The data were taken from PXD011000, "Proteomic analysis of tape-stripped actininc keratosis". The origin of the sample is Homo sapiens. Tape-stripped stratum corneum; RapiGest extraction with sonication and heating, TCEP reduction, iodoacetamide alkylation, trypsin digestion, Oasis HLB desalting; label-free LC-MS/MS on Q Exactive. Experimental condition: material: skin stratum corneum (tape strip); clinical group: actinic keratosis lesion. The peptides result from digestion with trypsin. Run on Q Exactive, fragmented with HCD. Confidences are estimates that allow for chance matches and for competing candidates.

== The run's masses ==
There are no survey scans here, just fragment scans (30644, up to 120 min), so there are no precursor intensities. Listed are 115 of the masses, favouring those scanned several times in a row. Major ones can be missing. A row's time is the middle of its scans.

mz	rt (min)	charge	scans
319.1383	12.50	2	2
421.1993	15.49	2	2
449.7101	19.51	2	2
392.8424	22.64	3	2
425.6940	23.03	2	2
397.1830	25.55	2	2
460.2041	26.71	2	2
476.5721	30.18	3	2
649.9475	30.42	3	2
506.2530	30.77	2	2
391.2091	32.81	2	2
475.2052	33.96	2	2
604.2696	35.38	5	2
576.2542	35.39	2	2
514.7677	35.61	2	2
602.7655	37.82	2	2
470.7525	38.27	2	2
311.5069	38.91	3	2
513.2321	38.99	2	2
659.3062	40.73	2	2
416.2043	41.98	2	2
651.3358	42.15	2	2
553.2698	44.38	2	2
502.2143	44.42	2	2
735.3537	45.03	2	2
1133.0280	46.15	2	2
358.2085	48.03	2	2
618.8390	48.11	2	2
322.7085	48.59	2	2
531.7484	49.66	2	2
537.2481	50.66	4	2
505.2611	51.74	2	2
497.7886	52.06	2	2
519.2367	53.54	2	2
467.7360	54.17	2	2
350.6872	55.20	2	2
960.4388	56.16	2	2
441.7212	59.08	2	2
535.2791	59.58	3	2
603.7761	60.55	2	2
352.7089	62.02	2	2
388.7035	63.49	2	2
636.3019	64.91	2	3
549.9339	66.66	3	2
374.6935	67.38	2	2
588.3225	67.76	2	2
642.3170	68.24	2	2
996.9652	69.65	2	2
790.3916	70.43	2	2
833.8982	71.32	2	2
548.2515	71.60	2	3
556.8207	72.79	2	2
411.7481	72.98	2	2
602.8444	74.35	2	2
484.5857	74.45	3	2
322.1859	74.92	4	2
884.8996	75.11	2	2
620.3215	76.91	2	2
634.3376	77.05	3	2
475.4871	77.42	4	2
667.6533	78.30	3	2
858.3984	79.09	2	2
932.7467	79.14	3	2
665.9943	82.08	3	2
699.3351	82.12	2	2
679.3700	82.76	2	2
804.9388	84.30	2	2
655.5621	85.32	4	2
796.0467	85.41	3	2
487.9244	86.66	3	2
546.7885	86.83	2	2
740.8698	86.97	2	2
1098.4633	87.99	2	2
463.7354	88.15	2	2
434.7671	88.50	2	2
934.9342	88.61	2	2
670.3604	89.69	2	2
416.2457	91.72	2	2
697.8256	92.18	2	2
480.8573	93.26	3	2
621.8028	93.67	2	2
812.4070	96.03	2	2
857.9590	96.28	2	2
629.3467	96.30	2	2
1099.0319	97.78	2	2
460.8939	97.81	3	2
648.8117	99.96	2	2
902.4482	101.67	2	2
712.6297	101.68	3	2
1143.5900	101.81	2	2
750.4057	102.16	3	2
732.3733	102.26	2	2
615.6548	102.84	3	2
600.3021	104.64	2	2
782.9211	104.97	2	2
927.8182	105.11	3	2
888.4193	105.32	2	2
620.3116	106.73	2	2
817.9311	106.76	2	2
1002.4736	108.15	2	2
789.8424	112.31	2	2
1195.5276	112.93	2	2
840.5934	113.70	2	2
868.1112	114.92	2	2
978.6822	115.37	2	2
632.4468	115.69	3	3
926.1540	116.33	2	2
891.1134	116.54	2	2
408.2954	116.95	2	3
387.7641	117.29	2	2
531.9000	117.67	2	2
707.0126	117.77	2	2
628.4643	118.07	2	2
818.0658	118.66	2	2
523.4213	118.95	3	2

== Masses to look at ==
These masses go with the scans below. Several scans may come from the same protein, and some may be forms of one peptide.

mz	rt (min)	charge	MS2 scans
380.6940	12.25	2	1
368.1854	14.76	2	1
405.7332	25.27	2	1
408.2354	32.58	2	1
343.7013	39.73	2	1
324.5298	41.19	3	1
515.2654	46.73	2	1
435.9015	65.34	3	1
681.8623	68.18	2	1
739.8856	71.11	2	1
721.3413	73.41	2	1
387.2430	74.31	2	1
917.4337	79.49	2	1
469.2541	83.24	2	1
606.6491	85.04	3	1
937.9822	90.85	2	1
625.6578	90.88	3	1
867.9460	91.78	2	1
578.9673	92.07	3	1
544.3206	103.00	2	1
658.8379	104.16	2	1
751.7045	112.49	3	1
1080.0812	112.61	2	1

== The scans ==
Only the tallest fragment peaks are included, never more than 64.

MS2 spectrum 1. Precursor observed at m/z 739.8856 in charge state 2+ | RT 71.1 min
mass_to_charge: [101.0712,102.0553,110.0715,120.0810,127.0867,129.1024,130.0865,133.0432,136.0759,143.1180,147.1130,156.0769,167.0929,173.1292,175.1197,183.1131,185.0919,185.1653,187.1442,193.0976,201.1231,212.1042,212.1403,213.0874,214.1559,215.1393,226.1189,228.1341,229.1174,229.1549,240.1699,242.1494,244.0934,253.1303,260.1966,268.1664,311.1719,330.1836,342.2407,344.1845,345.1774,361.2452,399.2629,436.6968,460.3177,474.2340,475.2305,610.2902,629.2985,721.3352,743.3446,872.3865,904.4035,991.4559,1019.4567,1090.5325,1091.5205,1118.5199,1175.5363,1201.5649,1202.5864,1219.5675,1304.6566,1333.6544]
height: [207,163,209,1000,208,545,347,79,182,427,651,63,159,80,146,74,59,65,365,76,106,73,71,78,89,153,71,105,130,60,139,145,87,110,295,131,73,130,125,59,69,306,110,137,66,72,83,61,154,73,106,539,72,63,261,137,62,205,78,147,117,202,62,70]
Possible sequences:
1) [Carbamidomethyl]-RTNAENEFVTIK [30%]
2) RTNAE[Carbamidomethyl]NEFVTIK [20%]
The site of the modification is ambiguous.
Source protein: Keratin, type II cytoskeletal 1 (KRT1, P04264) (or a close relative), if the peptide is right
What each peak is (best match):
  102.06 immonium E
  120.08 immonium F
  129.10 y(1)-18
  130.09 y(1)-17
  147.11 y(1)
  173.13 int. VT-28
  183.11 int. VT-18
  187.14 int. TI-28
  201.12 int. VT
  215.14 int. TI
  244.09 int. EN
  260.20 y(2)
  361.25 y(3)
  436.70 b(7)^2+
  460.32 y(4)
  610.29 b(10)^2+
  629.30 b(5)
  743.34 b(6)
  872.39 b(7)
  991.46 a(8)
  1019.46 b(8)
  1090.53 a(9)
  1118.52 b(9)
  1201.56 b(10)-18
  1219.57 b(10)

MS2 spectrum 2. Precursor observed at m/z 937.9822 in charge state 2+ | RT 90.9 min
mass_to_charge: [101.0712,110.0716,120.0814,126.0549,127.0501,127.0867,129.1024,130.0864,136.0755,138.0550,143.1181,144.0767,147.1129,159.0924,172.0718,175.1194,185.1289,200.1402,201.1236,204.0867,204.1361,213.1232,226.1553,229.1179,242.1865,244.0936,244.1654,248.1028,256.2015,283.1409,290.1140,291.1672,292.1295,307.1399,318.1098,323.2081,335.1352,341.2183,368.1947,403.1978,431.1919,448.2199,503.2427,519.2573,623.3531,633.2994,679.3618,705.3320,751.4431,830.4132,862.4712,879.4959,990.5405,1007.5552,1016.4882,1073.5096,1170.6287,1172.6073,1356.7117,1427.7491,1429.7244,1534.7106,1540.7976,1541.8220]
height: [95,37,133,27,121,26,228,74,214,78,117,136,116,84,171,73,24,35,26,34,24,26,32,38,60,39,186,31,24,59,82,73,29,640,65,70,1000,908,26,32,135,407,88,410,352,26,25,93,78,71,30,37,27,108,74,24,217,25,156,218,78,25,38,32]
Possible sequences:
1) [Carbamidomethyl]-NYLAWYQQKPGQPPK [90%]
Source protein: Immunoglobulin kappa variable 4-1 (IGKV4-1, P06312)
What each peak is:
  101.07 immonium Q
  129.10 y(1)-18
  130.09 y(1)-17
  136.08 immonium Y
  144.08 a(1)
  147.11 y(1)
  159.09 immonium W
  172.07 b(1)
  185.13 int. LA
  226.16 y(2)-18
  244.17 y(2)
  283.14 int. PGQ
  292.13 int. YQ
  307.14 a(2)
  318.11 b(2)-17
  323.21 y(3)-18
  335.14 b(2)
  341.22 y(3)
  431.19 b(3)-17
  448.22 b(3)
  519.26 b(4)
  623.35 y(6)
  705.33 b(5)
  751.44 y(7)
  862.47 y(8)-17
  879.50 y(8)
  990.54 y(9)-17
  1007.56 y(9)
  1170.63 y(10)
  1356.71 y(11)
  1427.75 y(12)

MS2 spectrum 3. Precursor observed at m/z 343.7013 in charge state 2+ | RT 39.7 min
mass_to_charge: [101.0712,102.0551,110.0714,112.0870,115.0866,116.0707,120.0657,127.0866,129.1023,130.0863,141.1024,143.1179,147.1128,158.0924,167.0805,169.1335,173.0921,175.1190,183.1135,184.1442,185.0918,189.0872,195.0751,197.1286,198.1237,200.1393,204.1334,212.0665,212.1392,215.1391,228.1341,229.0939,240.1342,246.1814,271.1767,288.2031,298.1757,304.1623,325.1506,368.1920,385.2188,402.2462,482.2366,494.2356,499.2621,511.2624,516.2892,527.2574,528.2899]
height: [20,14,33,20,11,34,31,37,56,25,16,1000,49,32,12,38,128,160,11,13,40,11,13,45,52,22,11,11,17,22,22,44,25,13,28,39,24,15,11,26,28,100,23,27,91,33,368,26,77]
Possible sequences:
1) [Carbamidomethyl]-LGGGGLR [75%]
Source protein: RNA-binding protein MEX3A (MEX3A, A1L020), if the peptide is right
What each peak is:
  112.09 immonium R-17
  143.12 a(1)
  158.09 y(1)-17
  175.12 y(1)
  200.14 a(2)
  228.13 b(2)
  229.09 int. GGGG
  271.18 y(2)-17
  288.20 y(2)
  385.22 y(4)-17
  402.25 y(4)
  499.26 y(6)-17
  516.29 y(6)

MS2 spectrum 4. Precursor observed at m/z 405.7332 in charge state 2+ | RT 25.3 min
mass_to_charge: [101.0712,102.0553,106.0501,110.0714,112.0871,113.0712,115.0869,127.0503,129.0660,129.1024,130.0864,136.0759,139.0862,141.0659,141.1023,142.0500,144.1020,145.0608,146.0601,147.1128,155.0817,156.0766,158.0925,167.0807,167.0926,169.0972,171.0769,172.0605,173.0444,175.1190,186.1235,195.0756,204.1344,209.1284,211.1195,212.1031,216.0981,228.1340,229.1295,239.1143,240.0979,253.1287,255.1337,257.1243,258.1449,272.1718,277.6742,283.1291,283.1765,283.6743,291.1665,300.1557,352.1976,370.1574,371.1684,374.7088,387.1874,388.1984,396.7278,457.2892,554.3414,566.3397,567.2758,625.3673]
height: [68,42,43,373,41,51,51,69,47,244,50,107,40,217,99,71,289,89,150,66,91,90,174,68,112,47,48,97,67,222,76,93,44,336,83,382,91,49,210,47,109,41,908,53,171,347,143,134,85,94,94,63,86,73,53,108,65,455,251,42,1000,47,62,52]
Possible sequences:
1) QGAPK[Carbamidomethyl]PR [90%]
Source protein: Pre-mRNA-splicing factor SYF1 (XAB2, Q9HCS7)
What each peak is:
  101.07 a(1)
  112.09 immonium R-17
  158.09 a(2)
  175.12 y(1)
  229.13 a(3)
  239.11 b(3)-18
  240.10 b(3)-17
  257.12 b(3)
  272.17 y(2)
  277.67 y(4)^2+
  396.73 parent-18^2+
  457.29 y(3)
  554.34 y(4)

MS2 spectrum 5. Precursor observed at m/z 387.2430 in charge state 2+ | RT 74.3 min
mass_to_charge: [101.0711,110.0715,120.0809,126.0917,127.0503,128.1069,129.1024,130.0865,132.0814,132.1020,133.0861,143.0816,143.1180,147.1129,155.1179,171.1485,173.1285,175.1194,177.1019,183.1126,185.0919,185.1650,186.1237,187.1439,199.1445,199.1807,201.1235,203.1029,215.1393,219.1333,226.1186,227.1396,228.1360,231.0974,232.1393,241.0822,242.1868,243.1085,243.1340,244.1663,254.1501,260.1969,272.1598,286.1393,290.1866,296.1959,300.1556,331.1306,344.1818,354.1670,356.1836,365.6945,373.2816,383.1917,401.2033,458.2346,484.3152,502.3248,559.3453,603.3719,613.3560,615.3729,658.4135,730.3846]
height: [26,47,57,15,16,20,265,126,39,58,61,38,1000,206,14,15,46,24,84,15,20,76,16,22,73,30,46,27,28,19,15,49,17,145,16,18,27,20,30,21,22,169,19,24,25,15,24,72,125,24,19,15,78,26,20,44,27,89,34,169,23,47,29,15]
Possible sequences:
1) EISAILK [20%]
2) TELLGLK [10%]
More than one peptide fits the precursor and some of the fragments.
What each peak is (best match):
  129.10 y(1)-18
  130.09 y(1)-17
  147.11 y(1)
  215.14 a(2)
  242.19 y(2)-18
  243.13 b(2)
  260.20 y(2)
  373.28 y(3)
  383.19 b(4)-18
  401.20 b(4)

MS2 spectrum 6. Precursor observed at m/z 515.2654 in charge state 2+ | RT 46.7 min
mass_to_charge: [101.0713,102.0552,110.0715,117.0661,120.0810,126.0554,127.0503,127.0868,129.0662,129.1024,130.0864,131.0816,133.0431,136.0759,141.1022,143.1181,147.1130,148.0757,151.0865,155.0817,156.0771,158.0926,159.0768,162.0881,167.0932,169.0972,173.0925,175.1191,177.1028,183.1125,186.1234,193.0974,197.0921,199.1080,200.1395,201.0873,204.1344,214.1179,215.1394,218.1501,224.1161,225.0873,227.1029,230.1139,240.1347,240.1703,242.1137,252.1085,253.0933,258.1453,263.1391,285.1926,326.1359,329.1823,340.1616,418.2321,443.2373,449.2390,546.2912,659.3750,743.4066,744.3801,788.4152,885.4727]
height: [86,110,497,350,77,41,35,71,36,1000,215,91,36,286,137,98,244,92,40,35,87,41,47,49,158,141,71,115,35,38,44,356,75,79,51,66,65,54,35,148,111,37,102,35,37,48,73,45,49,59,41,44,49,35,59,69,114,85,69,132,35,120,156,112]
Possible sequences:
1) [Carbamidomethyl]-SPELQAEAK [85%]
Source protein: Apolipoprotein A-II (APOA2, P02652)
What each peak is:
  101.07 immonium Q
  102.06 immonium E
  117.07 a(1)
  129.10 y(1)-18
  130.09 y(1)-17
  147.11 y(1)
  200.14 y(2)-18
  214.12 a(2)
  218.15 y(2)
  242.11 b(2)
  329.18 y(3)-18
  418.23 y(4)
  443.24 y(8)^2+
  546.29 y(5)
  659.38 y(6)
  788.42 y(7)
  885.47 y(8)

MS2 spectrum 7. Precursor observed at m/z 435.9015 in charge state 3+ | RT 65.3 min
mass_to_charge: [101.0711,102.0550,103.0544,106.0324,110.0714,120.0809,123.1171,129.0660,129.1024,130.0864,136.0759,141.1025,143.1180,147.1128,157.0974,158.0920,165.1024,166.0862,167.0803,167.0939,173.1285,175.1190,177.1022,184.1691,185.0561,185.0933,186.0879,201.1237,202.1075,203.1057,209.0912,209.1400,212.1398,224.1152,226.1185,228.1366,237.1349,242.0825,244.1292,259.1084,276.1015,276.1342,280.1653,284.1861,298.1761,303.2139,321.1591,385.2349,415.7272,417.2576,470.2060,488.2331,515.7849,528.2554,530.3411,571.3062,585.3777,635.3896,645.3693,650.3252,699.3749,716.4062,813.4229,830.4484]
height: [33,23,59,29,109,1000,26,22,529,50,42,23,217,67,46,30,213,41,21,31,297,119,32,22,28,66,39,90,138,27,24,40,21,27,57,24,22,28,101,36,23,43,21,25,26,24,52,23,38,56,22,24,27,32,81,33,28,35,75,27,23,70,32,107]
Possible sequences:
1) FQSLNADINKR [99%]
Source protein: Leukocyte elastase inhibitor (SERPINB1, P30740)
What each peak is:
  101.07 immonium Q
  120.08 immonium F
  158.09 y(1)-17
  175.12 y(1)
  259.11 b(2)-17
  276.13 b(2)
  303.21 y(2)
  415.73 y(7)^2+
  417.26 y(3)
  515.78 y(9)^2+
  530.34 y(4)
  571.31 y(10)-17^2+
  645.37 y(5)
  699.37 y(6)-17
  716.41 y(6)
  813.42 y(7)-17
  830.45 y(7)

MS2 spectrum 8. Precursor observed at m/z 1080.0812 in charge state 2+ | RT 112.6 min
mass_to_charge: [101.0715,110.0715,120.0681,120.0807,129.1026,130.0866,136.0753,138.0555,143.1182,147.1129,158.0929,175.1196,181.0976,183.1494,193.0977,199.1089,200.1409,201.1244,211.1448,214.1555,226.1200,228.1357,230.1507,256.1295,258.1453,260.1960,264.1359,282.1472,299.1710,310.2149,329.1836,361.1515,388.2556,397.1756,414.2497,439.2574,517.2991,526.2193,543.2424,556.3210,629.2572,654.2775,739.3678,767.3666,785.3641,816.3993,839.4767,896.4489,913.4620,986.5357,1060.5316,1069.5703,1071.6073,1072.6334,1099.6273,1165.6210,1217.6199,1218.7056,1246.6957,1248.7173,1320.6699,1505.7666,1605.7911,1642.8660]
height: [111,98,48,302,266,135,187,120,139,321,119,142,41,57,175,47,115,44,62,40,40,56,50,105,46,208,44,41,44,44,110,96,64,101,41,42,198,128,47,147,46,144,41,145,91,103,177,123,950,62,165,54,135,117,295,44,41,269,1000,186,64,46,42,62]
Possible sequences:
1) [Carbamidomethyl]-RTVAAPSVFIFPPSDEQLK [60%]
Source protein: Immunoglobulin kappa constant (IGKC, P01834), if the peptide is right
What each peak is:
  101.07 immonium Q
  120.08 immonium F
  129.10 y(1)-18
  130.09 y(1)-17
  147.11 y(1)
  201.12 int. TV
  256.13 int. APS
  260.20 y(2)
  264.14 int. PPS-18
  282.15 int. PPS
  388.26 y(3)
  414.25 b(3)
  517.30 y(4)
  556.32 b(5)
  654.28 int. PPSDEQ
  839.48 b(8)
  913.46 y(8)
  986.54 b(9)
  1060.53 y(9)
  1099.63 b(10)
  1218.71 a(11)
  1246.70 b(11)
  1642.87 b(15)

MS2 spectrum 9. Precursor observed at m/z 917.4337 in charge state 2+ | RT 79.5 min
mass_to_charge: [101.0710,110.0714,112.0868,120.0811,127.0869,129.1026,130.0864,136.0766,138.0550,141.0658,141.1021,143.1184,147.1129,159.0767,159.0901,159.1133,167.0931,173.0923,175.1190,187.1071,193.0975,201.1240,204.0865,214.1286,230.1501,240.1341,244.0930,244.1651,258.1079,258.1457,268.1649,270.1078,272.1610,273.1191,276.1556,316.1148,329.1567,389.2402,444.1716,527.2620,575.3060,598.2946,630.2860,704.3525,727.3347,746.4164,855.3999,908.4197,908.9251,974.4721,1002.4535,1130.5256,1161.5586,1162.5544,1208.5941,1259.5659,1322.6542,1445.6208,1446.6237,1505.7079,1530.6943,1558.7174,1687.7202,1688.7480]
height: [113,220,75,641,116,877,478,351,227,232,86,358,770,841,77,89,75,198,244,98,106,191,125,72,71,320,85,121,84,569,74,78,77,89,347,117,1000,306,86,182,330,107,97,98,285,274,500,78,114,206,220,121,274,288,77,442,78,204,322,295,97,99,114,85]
Possible sequences:
1) KFGYVDFE[Carbamidomethyl]SAEDLEK [25%]
2) KFGYVD[Carbamidomethyl]FESAEDLEK [10%]
The site of the modification is ambiguous.
Source protein: Nucleolin (NCL, P19338), if the peptide is right
What each peak is (best match):
  120.08 immonium F
  129.10 y(1)-18
  130.09 y(1)-17
  136.08 immonium Y
  147.11 y(1)
  258.15 y(2)-18
  276.16 y(2)
  316.11 int. AED
  389.24 y(3)
  704.35 y(6)
  908.42 parent-18^2+
  908.93 parent-17^2+
  1130.53 b(9)
  1445.62 b(12)
  1446.62 b(12) iso1
  1558.72 b(13)
  1687.72 b(14)
  1688.75 y(14)-17

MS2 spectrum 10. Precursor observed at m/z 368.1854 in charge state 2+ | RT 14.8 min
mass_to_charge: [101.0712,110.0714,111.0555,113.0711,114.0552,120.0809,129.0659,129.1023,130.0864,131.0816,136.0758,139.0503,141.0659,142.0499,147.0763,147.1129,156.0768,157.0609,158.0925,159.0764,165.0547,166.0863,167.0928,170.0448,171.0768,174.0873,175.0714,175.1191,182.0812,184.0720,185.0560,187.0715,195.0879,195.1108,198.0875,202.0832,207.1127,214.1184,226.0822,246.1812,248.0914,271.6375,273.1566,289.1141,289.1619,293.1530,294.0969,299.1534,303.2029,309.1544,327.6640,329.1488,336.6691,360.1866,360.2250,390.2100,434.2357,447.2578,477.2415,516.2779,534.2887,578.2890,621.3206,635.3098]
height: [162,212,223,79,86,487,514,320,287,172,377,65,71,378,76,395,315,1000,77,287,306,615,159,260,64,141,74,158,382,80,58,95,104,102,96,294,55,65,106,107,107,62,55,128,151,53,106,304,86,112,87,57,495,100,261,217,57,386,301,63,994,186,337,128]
Possible sequences:
1) [Carbamidomethyl]-GSSSGGVK [85%]
Source protein: Keratin, type II cytoskeletal 1 (KRT1, P04264) (or a close relative)
What each peak is:
  129.10 y(1)-18
  130.09 y(1)-17
  147.11 y(1)
  174.09 a(2)
  184.07 b(2)-18
  202.08 b(2)
  214.12 int. GGV
  246.18 y(2)
  289.11 b(3)
  303.20 y(3)
  360.23 y(4)
  447.26 y(5)
  516.28 y(6)-18
  534.29 y(6)
  621.32 y(7)

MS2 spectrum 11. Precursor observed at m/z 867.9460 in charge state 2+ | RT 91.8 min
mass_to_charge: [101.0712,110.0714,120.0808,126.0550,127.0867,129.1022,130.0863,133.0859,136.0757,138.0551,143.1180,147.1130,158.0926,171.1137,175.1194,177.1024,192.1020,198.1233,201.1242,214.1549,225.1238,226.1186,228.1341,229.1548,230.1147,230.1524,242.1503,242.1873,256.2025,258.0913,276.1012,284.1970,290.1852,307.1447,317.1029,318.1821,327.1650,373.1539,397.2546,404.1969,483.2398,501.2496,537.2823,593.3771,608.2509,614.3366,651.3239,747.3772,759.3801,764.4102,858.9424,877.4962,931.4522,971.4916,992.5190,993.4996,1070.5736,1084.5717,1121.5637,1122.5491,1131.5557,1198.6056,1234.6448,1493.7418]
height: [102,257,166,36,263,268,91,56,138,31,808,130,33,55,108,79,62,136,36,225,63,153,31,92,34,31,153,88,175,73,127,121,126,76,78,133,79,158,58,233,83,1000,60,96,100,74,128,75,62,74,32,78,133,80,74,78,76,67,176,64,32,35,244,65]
Possible sequences:
1) [Carbamidomethyl]-IATGHNIIDELPPC[Carbamidomethyl]K [85%]
Source protein: Synaptophysin-like protein 1 (SYPL1, Q16563)
What each peak is:
  110.07 immonium H
  129.10 y(1)-18
  130.09 y(1)-17
  143.12 a(1)
  147.11 y(1)
  171.11 b(1)
  214.15 a(2)
  228.13 int. NI
  230.11 int. ATG
  242.15 b(2)
  258.09 int. PC[Carbamidomethyl]
  307.14 y(2)
  404.20 y(3)
  483.24 y(4)-18
  501.25 y(4)
  537.28 b(5)
  614.34 y(5)
  651.32 b(6)
  747.38 y(13)^2+
  764.41 b(7)
  858.94 parent-18^2+
  877.50 b(8)
  971.49 y(8)
  992.52 b(9)
  1084.57 y(9)
  1121.56 b(10)
  1198.61 y(10)
  1234.64 b(11)
  1493.74 y(13)

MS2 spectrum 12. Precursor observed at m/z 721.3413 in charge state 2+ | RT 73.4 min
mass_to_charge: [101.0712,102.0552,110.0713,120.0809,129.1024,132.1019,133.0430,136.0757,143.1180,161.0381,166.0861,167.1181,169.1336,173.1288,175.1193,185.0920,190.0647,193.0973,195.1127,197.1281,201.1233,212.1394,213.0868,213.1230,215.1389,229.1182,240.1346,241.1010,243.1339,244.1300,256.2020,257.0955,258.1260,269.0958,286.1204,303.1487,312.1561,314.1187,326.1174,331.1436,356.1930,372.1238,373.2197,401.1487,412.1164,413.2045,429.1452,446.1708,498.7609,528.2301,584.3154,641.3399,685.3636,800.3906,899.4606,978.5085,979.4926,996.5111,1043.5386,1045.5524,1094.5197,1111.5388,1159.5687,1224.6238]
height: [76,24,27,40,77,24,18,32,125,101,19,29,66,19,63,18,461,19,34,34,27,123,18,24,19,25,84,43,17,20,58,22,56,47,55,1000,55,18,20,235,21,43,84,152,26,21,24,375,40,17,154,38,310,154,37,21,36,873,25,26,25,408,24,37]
Possible sequences:
1) [Carbamidomethyl]-C[Carbamidomethyl]LDPVDTPNPTR [65%]
Source protein: Antileukoproteinase (SLPI, P03973), if the peptide is right
What each peak is:
  133.04 immonium C(cam)
  169.13 int. PV-28
  175.12 y(1)
  185.09 int. DP-28
  190.06 a(1)
  197.13 int. PV
  201.12 int. LD-28
  213.09 int. DP
  229.12 int. LD
  303.15 a(2)
  312.16 int. DPV
  331.14 b(2)
  356.19 y(3)-17
  373.22 y(3)
  413.20 int. PVDT
  446.17 b(3)
  498.76 y(9)^2+
  584.32 y(5)
  685.36 y(6)
  800.39 y(7)
  899.46 y(8)
  978.51 y(9)-18
  979.49 y(9)-17
  996.51 y(9)
  1094.52 y(10)-17
  1111.54 y(10)
  1224.62 y(11)

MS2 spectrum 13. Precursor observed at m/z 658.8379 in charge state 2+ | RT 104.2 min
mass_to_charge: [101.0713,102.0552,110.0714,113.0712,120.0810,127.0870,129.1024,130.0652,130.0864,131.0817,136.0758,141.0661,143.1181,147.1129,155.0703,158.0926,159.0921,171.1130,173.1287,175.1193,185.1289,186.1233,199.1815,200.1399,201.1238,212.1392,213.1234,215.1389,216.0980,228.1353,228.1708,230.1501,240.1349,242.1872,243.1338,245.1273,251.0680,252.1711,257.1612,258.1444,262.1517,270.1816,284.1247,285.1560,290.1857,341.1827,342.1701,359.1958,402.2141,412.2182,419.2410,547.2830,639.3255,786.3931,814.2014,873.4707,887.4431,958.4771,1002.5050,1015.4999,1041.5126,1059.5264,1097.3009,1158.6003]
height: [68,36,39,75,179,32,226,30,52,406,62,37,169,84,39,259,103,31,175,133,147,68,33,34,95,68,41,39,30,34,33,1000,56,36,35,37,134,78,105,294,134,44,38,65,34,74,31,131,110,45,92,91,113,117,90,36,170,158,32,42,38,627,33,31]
Possible sequences:
1) [Carbamidomethyl]-TVTATFGYPFR [75%]
Source protein: Synaptophysin-like protein 1 (SYPL1, Q16563), if the peptide is right
What each peak is:
  120.08 immonium F
  131.08 a(1)
  136.08 immonium Y
  158.09 y(1)-17
  173.13 int. VT-28
  175.12 y(1)
  201.12 int. VT
  230.15 a(2)
  240.13 b(2)-18
  245.13 int. PF
  258.14 b(2)
  341.18 b(3)-18
  359.20 b(3)
  402.21 y(3)-17
  412.22 b(4)-18
  419.24 y(3)
  639.33 y(5)
  786.39 y(6)
  887.44 y(7)
  958.48 y(8)
  1041.51 y(9)-18
  1059.53 y(9)
  1158.60 y(10)

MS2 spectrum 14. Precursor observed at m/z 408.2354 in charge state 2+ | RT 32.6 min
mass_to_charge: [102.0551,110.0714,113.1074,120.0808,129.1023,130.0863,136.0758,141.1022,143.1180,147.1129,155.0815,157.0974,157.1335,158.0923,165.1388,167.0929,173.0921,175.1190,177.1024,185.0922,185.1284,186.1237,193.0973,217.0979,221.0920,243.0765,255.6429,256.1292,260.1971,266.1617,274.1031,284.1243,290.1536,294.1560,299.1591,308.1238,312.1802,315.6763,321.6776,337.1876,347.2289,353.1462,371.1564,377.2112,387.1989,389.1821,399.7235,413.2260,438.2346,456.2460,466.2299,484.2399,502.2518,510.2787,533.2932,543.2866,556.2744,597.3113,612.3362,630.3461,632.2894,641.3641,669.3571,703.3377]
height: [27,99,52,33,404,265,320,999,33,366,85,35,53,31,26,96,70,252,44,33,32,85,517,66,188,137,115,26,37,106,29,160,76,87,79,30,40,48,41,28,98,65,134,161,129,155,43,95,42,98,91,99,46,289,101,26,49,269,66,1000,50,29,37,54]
Possible sequences:
1) [Carbamidomethyl]-KPGESLK [85%]
Source protein: Immunoglobulin heavy variable 5-51 (IGHV5-51, A0A0C4DH38)
What each peak is:
  102.06 immonium E
  129.10 y(1)-18
  130.09 y(1)-17
  147.11 y(1)
  186.12 b(1)
  260.20 y(2)
  274.10 int. GES
  284.12 int. PGE
  315.68 y(6)^2+
  347.23 y(3)
  371.16 int. PGES
  399.72 parent-17^2+
  484.24 int. PGESL
  533.29 y(5)
  556.27 b(5)
  612.34 y(6)-18
  630.35 y(6)
  641.36 a(6)
  669.36 b(6)

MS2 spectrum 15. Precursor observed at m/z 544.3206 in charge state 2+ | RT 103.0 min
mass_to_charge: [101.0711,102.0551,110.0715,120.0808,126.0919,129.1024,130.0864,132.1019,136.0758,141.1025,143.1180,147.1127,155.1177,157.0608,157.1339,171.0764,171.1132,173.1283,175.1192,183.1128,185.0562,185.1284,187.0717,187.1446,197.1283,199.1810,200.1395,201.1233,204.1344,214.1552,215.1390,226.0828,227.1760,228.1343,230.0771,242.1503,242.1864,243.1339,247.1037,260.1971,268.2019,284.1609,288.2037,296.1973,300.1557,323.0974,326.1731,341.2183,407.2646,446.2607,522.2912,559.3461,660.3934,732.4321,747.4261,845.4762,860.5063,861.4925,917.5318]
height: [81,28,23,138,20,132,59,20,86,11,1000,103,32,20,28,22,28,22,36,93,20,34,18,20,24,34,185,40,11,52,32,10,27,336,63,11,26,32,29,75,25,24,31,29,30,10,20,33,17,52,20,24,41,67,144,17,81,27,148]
Possible sequences:
1) [Carbamidomethyl]-LGLSTLGELK [85%]
Source protein: Tumor protein D54 (TPD52L2, O43399)
What each peak is:
  102.06 immonium E
  129.10 y(1)-18
  130.09 y(1)-17
  143.12 a(1)
  147.11 y(1)
  171.11 b(1)
  173.13 int. LS-28
  183.11 int. LS-18
  187.07 int. GE
  187.14 int. TL-28
  197.13 int. TL-18
  200.14 a(2)
  201.12 int. LS
  215.14 int. TL
  228.13 b(2)
  242.19 y(2)-18
  243.13 int. EL
  260.20 y(2)
  300.16 int. LGE
  341.22 b(3)
  446.26 y(4)
  559.35 y(5)
  660.39 y(6)
  747.43 y(7)
  860.51 y(8)
  917.53 y(9)

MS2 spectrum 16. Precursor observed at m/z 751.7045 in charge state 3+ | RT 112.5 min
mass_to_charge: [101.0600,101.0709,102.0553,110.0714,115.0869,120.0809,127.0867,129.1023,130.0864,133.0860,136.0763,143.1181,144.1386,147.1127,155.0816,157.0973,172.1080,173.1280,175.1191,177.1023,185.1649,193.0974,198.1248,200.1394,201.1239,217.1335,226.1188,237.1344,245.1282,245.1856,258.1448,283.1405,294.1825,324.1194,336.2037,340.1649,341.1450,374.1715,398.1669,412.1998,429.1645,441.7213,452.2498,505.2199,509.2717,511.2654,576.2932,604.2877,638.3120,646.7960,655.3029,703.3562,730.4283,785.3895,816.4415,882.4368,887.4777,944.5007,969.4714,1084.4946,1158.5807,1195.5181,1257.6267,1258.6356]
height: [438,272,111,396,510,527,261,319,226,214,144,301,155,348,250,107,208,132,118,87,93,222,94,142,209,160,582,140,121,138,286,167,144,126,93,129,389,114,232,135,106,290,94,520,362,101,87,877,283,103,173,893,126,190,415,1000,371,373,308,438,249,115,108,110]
Possible sequences:
1) [Carbamidomethyl]-YFHVVIAGPQDSPFEGGTFK [50%]
2) YFH[Carbamidomethyl]VVIAGPQDSPFEGGTFK [20%]
The site of the modification is ambiguous.
Source protein: Ubiquitin-conjugating enzyme E2 N (UBE2N, P61088), if the peptide is right
What each peak is (best match):
  101.07 immonium Q
  102.06 immonium E
  110.07 immonium H
  120.08 immonium F
  127.09 int. GP-28
  129.10 y(1)-18
  130.09 y(1)-17
  136.08 immonium Y
  147.11 y(1)
  155.08 int. GP
  193.10 a(1)
  198.12 int. PQ-28
  217.13 int. PF-28
  226.12 int. PQ
  237.13 int. HV
  245.13 int. PF
  283.14 int. GPQ
  294.18 y(2)
  336.20 int. HVV
  340.16 a(2)
  341.15 int. PQD
  374.17 int. PFE
  398.17 int. GPQD
  441.72 y(8)^2+
  452.25 y(4)
  505.22 b(3)
  509.27 y(5)
  576.29 a(4)
  604.29 b(4)
  638.31 y(6)
  646.80 y(12)-17^2+
  655.30 y(12)^2+
  703.36 b(5)
  785.39 y(7)
  816.44 b(6)
  882.44 y(8)
  887.48 b(7)
  944.50 b(8)
  969.47 y(9)
  1084.49 y(10)
  1195.52 y(11)-17

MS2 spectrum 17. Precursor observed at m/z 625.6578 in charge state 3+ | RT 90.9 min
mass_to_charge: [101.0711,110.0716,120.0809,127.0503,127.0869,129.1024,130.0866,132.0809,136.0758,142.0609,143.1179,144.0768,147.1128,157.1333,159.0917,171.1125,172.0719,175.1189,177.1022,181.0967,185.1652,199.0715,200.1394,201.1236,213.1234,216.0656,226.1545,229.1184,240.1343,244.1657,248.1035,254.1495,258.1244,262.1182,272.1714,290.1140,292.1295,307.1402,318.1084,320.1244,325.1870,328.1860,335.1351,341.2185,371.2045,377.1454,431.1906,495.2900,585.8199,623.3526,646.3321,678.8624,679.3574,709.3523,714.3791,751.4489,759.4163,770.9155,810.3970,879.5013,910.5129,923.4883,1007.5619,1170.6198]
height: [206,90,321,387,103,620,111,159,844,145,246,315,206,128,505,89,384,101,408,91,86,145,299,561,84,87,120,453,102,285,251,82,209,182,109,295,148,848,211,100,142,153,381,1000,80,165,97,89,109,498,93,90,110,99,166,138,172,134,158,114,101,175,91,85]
Same neutral mass as scan 2, at another charge and at about the same time. Recurring here: scan 2's y(1), y(2), y(3), y(6), y(7), y(8), y(9) and y(10).
Possible sequences:
1) [Carbamidomethyl]-NYLAWYQQKPGQPPK [80%]
Source protein: Immunoglobulin kappa variable 4-1 (IGKV4-1, P06312), if the peptide is right
What each peak is:
  101.07 immonium Q
  129.10 y(1)-18
  130.09 y(1)-17
  136.08 immonium Y
  144.08 a(1)
  147.11 y(1)
  159.09 immonium W
  171.11 y(3)^2+
  172.07 b(1)
  226.15 y(2)-18
  244.17 y(2)
  258.12 int. AW
  292.13 int. YQ
  307.14 a(2)
  318.11 b(2)-17
  335.14 b(2)
  341.22 y(3)
  431.19 b(3)-17
  585.82 y(10)^2+
  623.35 y(6)
  678.86 y(11)^2+
  714.38 y(12)^2+
  751.45 y(7)
  770.92 y(13)^2+
  879.50 y(8)
  1007.56 y(9)
  1170.62 y(10)

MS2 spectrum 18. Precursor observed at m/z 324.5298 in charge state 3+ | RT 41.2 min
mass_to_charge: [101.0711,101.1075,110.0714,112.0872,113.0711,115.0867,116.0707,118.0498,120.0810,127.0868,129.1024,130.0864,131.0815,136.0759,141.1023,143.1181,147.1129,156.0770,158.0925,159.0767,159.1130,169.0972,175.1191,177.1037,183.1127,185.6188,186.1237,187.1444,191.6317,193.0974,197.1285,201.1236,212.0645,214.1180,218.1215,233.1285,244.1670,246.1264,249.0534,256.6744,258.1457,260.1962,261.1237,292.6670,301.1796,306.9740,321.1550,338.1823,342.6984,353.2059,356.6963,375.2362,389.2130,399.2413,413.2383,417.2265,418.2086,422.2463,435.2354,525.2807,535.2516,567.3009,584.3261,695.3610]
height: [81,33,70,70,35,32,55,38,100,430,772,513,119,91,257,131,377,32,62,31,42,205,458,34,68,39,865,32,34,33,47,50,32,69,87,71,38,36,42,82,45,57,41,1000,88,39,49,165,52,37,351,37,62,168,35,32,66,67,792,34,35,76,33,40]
Possible sequences:
1) [Carbamidomethyl]-RRVDQLK [60%]
Source protein: Keratin, type II cytoskeletal 1 (KRT1, P04264) (or a close relative), if the peptide is right
What each peak is:
  101.07 immonium Q
  101.11 immonium K
  112.09 immonium R-17
  129.10 y(1)-18
  130.09 y(1)-17
  147.11 y(1)
  177.10 b(2)-17^2+
  185.62 b(2)^2+
  260.20 y(2)
  292.67 b(4)^2+
  353.21 b(2)-17
  356.70 b(5)^2+
  413.24 b(6)^2+
  567.30 b(4)-17
  584.33 b(4)
  695.36 b(5)-17

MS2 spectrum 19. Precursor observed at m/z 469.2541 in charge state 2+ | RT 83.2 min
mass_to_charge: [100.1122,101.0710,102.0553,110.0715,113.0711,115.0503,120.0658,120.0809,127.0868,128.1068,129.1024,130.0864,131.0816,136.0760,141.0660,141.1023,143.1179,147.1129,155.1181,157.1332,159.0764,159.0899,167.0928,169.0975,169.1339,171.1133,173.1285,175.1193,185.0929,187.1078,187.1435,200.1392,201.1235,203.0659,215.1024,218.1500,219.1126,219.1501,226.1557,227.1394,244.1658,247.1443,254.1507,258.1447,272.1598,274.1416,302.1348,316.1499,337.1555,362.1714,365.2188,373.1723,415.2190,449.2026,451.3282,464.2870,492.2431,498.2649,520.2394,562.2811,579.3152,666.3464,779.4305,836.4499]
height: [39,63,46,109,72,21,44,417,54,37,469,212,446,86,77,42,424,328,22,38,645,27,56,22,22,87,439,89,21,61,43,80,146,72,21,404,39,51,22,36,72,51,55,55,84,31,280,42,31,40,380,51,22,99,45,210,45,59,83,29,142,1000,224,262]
Possible sequences:
1) TGISDVFAK [99%]
Source protein: Nucleolin (NCL, P19338)
What each peak is:
  120.08 immonium F
  129.10 y(1)-18
  130.09 y(1)-17
  131.08 a(2)
  141.07 b(2)-18
  143.12 int. GI-28
  147.11 y(1)
  159.08 b(2)
  171.11 int. GI
  187.11 int. DV-28
  200.14 y(2)-18
  201.12 y(2)-17
  203.07 int. SD
  215.10 int. DV
  218.15 y(2)
  219.11 int. FA
  219.15 int. VF-28
  244.17 a(3)
  247.14 int. VF
  254.15 b(3)-18
  258.14 int. GIS
  272.16 b(3)
  302.13 int. SDV
  316.15 int. ISD
  362.17 int. DVF
  365.22 y(3)
  373.17 int. GISD
  415.22 int. ISDV
  449.20 int. SDVF
  464.29 y(4)
  579.32 y(5)
  666.35 y(6)
  779.43 y(7)
  836.45 y(8)

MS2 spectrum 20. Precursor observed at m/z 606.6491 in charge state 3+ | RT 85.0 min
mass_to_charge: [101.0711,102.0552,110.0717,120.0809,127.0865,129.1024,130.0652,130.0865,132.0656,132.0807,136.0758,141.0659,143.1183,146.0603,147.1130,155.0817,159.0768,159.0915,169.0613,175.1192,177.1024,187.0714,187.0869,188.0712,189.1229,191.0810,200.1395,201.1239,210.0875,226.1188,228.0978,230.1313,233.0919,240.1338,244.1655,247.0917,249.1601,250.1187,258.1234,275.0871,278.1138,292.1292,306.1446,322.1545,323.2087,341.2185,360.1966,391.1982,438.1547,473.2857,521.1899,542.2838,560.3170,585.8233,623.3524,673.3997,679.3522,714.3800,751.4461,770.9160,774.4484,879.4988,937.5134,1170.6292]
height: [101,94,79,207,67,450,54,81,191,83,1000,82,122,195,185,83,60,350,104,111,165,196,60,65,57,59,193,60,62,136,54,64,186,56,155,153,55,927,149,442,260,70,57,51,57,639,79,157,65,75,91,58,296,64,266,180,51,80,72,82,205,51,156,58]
Compared with scan 2, this peptide measures about 57.02 Da lighter. Shared peaks include that scan's y(1), y(2), y(3), y(6), y(7), y(8) and y(10). Shifted by that mass: scan 2's b(2) to 278.11, b(3) to 391.20.
Possible sequences:
1) NYLAWYQQKPGQPPK [99%]
Source protein: Immunoglobulin kappa variable 4-1 (IGKV4-1, P06312)
What each peak is:
  101.07 immonium Q
  127.09 int. PG-28
  129.10 y(1)-18
  130.09 y(1)-17
  136.08 immonium Y
  147.11 y(1)
  155.08 int. PG
  159.09 immonium W
  226.12 int. QP
  230.13 int. AW-28
  244.17 y(2)
  250.12 a(2)
  258.12 int. AW
  278.11 b(2)
  292.13 int. YQ
  323.21 y(3)-18
  341.22 y(3)
  391.20 b(3)
  585.82 y(10)^2+
  623.35 y(6)
  714.38 y(12)^2+
  751.45 y(7)
  770.92 y(13)^2+
  879.50 y(8)
  1170.63 y(10)

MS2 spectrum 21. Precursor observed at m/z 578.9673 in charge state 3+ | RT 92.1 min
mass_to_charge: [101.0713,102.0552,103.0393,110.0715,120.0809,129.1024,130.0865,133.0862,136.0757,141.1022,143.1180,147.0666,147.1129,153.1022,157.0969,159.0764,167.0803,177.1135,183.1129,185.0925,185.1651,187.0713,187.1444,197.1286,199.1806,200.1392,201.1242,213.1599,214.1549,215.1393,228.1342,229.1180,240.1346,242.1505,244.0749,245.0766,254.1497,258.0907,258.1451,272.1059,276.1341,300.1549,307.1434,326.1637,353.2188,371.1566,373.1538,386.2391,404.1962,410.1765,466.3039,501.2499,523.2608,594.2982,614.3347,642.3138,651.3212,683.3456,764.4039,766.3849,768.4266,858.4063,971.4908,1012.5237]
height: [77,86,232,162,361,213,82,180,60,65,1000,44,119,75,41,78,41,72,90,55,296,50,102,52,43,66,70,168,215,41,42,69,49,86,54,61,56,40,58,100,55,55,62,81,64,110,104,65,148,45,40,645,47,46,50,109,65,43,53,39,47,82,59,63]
The same neutral mass as scan 11, in a different charge state and at about the same time. The peaks in common include that scan's b(6), b(7), y(1), y(2), y(3), y(4), y(5) and y(8).
Possible sequences:
1) [Carbamidomethyl]-IATGHNIIDELPPC[Carbamidomethyl]K [70%]
Source protein: Synaptophysin-like protein 1 (SYPL1, Q16563), if the peptide is right
What each peak is:
  102.06 immonium E
  110.07 immonium H
  129.10 y(1)-18
  130.09 y(1)-17
  143.12 a(1)
  147.11 y(1)
  159.08 int. TG
  200.14 int. NI-28
  201.12 int. ID-28
  214.15 a(2)
  228.13 int. NI
  229.12 int. ID
  242.15 b(2)
  245.08 int. DE
  258.09 int. PC[Carbamidomethyl]
  307.14 y(2)
  326.16 b(6)^2+
  404.20 y(3)
  410.18 int. TGHN
  501.25 y(4)
  614.33 y(5)
  651.32 b(6)
  764.40 b(7)
  858.41 y(7)
  971.49 y(8)

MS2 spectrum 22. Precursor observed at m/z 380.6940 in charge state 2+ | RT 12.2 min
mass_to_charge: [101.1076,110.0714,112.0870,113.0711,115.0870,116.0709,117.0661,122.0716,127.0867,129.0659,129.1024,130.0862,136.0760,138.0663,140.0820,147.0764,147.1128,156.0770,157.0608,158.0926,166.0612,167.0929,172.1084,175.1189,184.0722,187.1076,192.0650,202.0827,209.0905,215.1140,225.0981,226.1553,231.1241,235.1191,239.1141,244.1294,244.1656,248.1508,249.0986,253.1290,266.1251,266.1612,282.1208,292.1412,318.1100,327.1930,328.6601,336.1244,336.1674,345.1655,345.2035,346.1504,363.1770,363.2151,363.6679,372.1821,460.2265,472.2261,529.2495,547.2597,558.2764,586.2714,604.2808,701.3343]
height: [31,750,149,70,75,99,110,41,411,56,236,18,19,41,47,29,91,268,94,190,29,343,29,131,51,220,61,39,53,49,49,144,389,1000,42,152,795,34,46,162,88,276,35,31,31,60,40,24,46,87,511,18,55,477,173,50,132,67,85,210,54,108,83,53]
Possible sequences: no confident match

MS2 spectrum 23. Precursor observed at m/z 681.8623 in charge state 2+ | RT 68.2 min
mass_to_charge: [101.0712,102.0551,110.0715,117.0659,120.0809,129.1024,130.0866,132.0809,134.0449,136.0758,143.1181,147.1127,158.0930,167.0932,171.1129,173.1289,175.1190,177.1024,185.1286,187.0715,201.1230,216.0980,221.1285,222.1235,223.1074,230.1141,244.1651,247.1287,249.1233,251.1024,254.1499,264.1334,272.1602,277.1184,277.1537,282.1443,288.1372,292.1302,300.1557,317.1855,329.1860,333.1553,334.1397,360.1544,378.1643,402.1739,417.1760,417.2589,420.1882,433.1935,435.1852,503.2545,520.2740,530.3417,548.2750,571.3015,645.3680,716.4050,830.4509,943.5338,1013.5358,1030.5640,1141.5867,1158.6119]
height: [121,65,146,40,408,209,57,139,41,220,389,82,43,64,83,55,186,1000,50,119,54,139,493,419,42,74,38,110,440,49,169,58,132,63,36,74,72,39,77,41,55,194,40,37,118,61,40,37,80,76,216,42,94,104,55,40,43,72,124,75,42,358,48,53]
Compared with scan 7, the neutral mass is about 57.03 Da heavier. Shared peaks include that scan's y(1), y(3), y(4), y(5), y(6) and y(7). Moved by the same mass: scan 7's b(2) to 333.16.
Possible sequences:
1) [Carbamidomethyl]-FQSLNADINKR [70%]
Source protein: Leukocyte elastase inhibitor (SERPINB1, P30740), if the peptide is right
What each peak is:
  101.07 immonium Q
  120.08 immonium F
  158.09 y(1)-17
  175.12 y(1)
  177.10 a(1)
  300.16 int. ADI
  333.16 b(2)
  402.17 b(3)-18
  417.26 y(3)
  420.19 b(3)
  530.34 y(4)
  571.30 y(10)-17^2+
  645.37 y(5)
  716.41 y(6)
  830.45 y(7)
  943.53 y(8)
  1013.54 y(9)-17
  1030.56 y(9)
  1141.59 y(10)-17

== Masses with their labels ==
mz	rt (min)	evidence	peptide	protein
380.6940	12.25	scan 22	not assigned	-
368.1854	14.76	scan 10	[Carbamidomethyl]-GSSSGGVK	KRT1 (or a close relative)
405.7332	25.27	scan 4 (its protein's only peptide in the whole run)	QGAPK[Carbamidomethyl]PR	XAB2 (rests on one peptide)
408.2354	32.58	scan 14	[Carbamidomethyl]-KPGESLK	IGHV5-51
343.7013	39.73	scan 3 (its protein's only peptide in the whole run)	[Carbamidomethyl]-LGGGGLR (uncertain)	MEX3A, if the peptide is right (rests on one peptide)
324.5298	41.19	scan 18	[Carbamidomethyl]-RRVDQLK (uncertain)	KRT1 (or a close relative), if the peptide is right
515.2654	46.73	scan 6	[Carbamidomethyl]-SPELQAEAK	APOA2
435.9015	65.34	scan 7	FQSLNADINKR	SERPINB1
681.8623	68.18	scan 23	[Carbamidomethyl]-FQSLNADINKR (uncertain)	SERPINB1, if the peptide is right
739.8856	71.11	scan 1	[Carbamidomethyl]-RTNAENEFVTIK (only a guess)	KRT1 (or a close relative), if the peptide is right
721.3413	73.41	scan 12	[Carbamidomethyl]-C[Carbamidomethyl]LDPVDTPNPTR (uncertain)	SLPI, if the peptide is right
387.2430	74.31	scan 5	EISAILK (only a guess)	-
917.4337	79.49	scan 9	KFGYVDFE[Carbamidomethyl]SAEDLEK (only a guess)	NCL, if the peptide is right
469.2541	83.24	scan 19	TGISDVFAK	NCL
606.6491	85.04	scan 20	NYLAWYQQKPGQPPK	IGKV4-1
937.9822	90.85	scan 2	[Carbamidomethyl]-NYLAWYQQKPGQPPK	IGKV4-1
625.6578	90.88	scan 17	[Carbamidomethyl]-NYLAWYQQKPGQPPK (uncertain)	IGKV4-1, if the peptide is right
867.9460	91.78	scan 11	[Carbamidomethyl]-IATGHNIIDELPPC[Carbamidomethyl]K	SYPL1
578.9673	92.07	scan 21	[Carbamidomethyl]-IATGHNIIDELPPC[Carbamidomethyl]K (uncertain)	SYPL1, if the peptide is right
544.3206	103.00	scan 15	[Carbamidomethyl]-LGLSTLGELK	TPD52L2
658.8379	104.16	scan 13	[Carbamidomethyl]-TVTATFGYPFR (uncertain)	SYPL1, if the peptide is right
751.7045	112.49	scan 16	[Carbamidomethyl]-YFHVVIAGPQDSPFEGGTFK (uncertain)	UBE2N, if the peptide is right
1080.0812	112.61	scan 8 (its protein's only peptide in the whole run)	[Carbamidomethyl]-RTVAAPSVFIFPPSDEQLK (uncertain)	IGKC, if the peptide is right (rests on one peptide)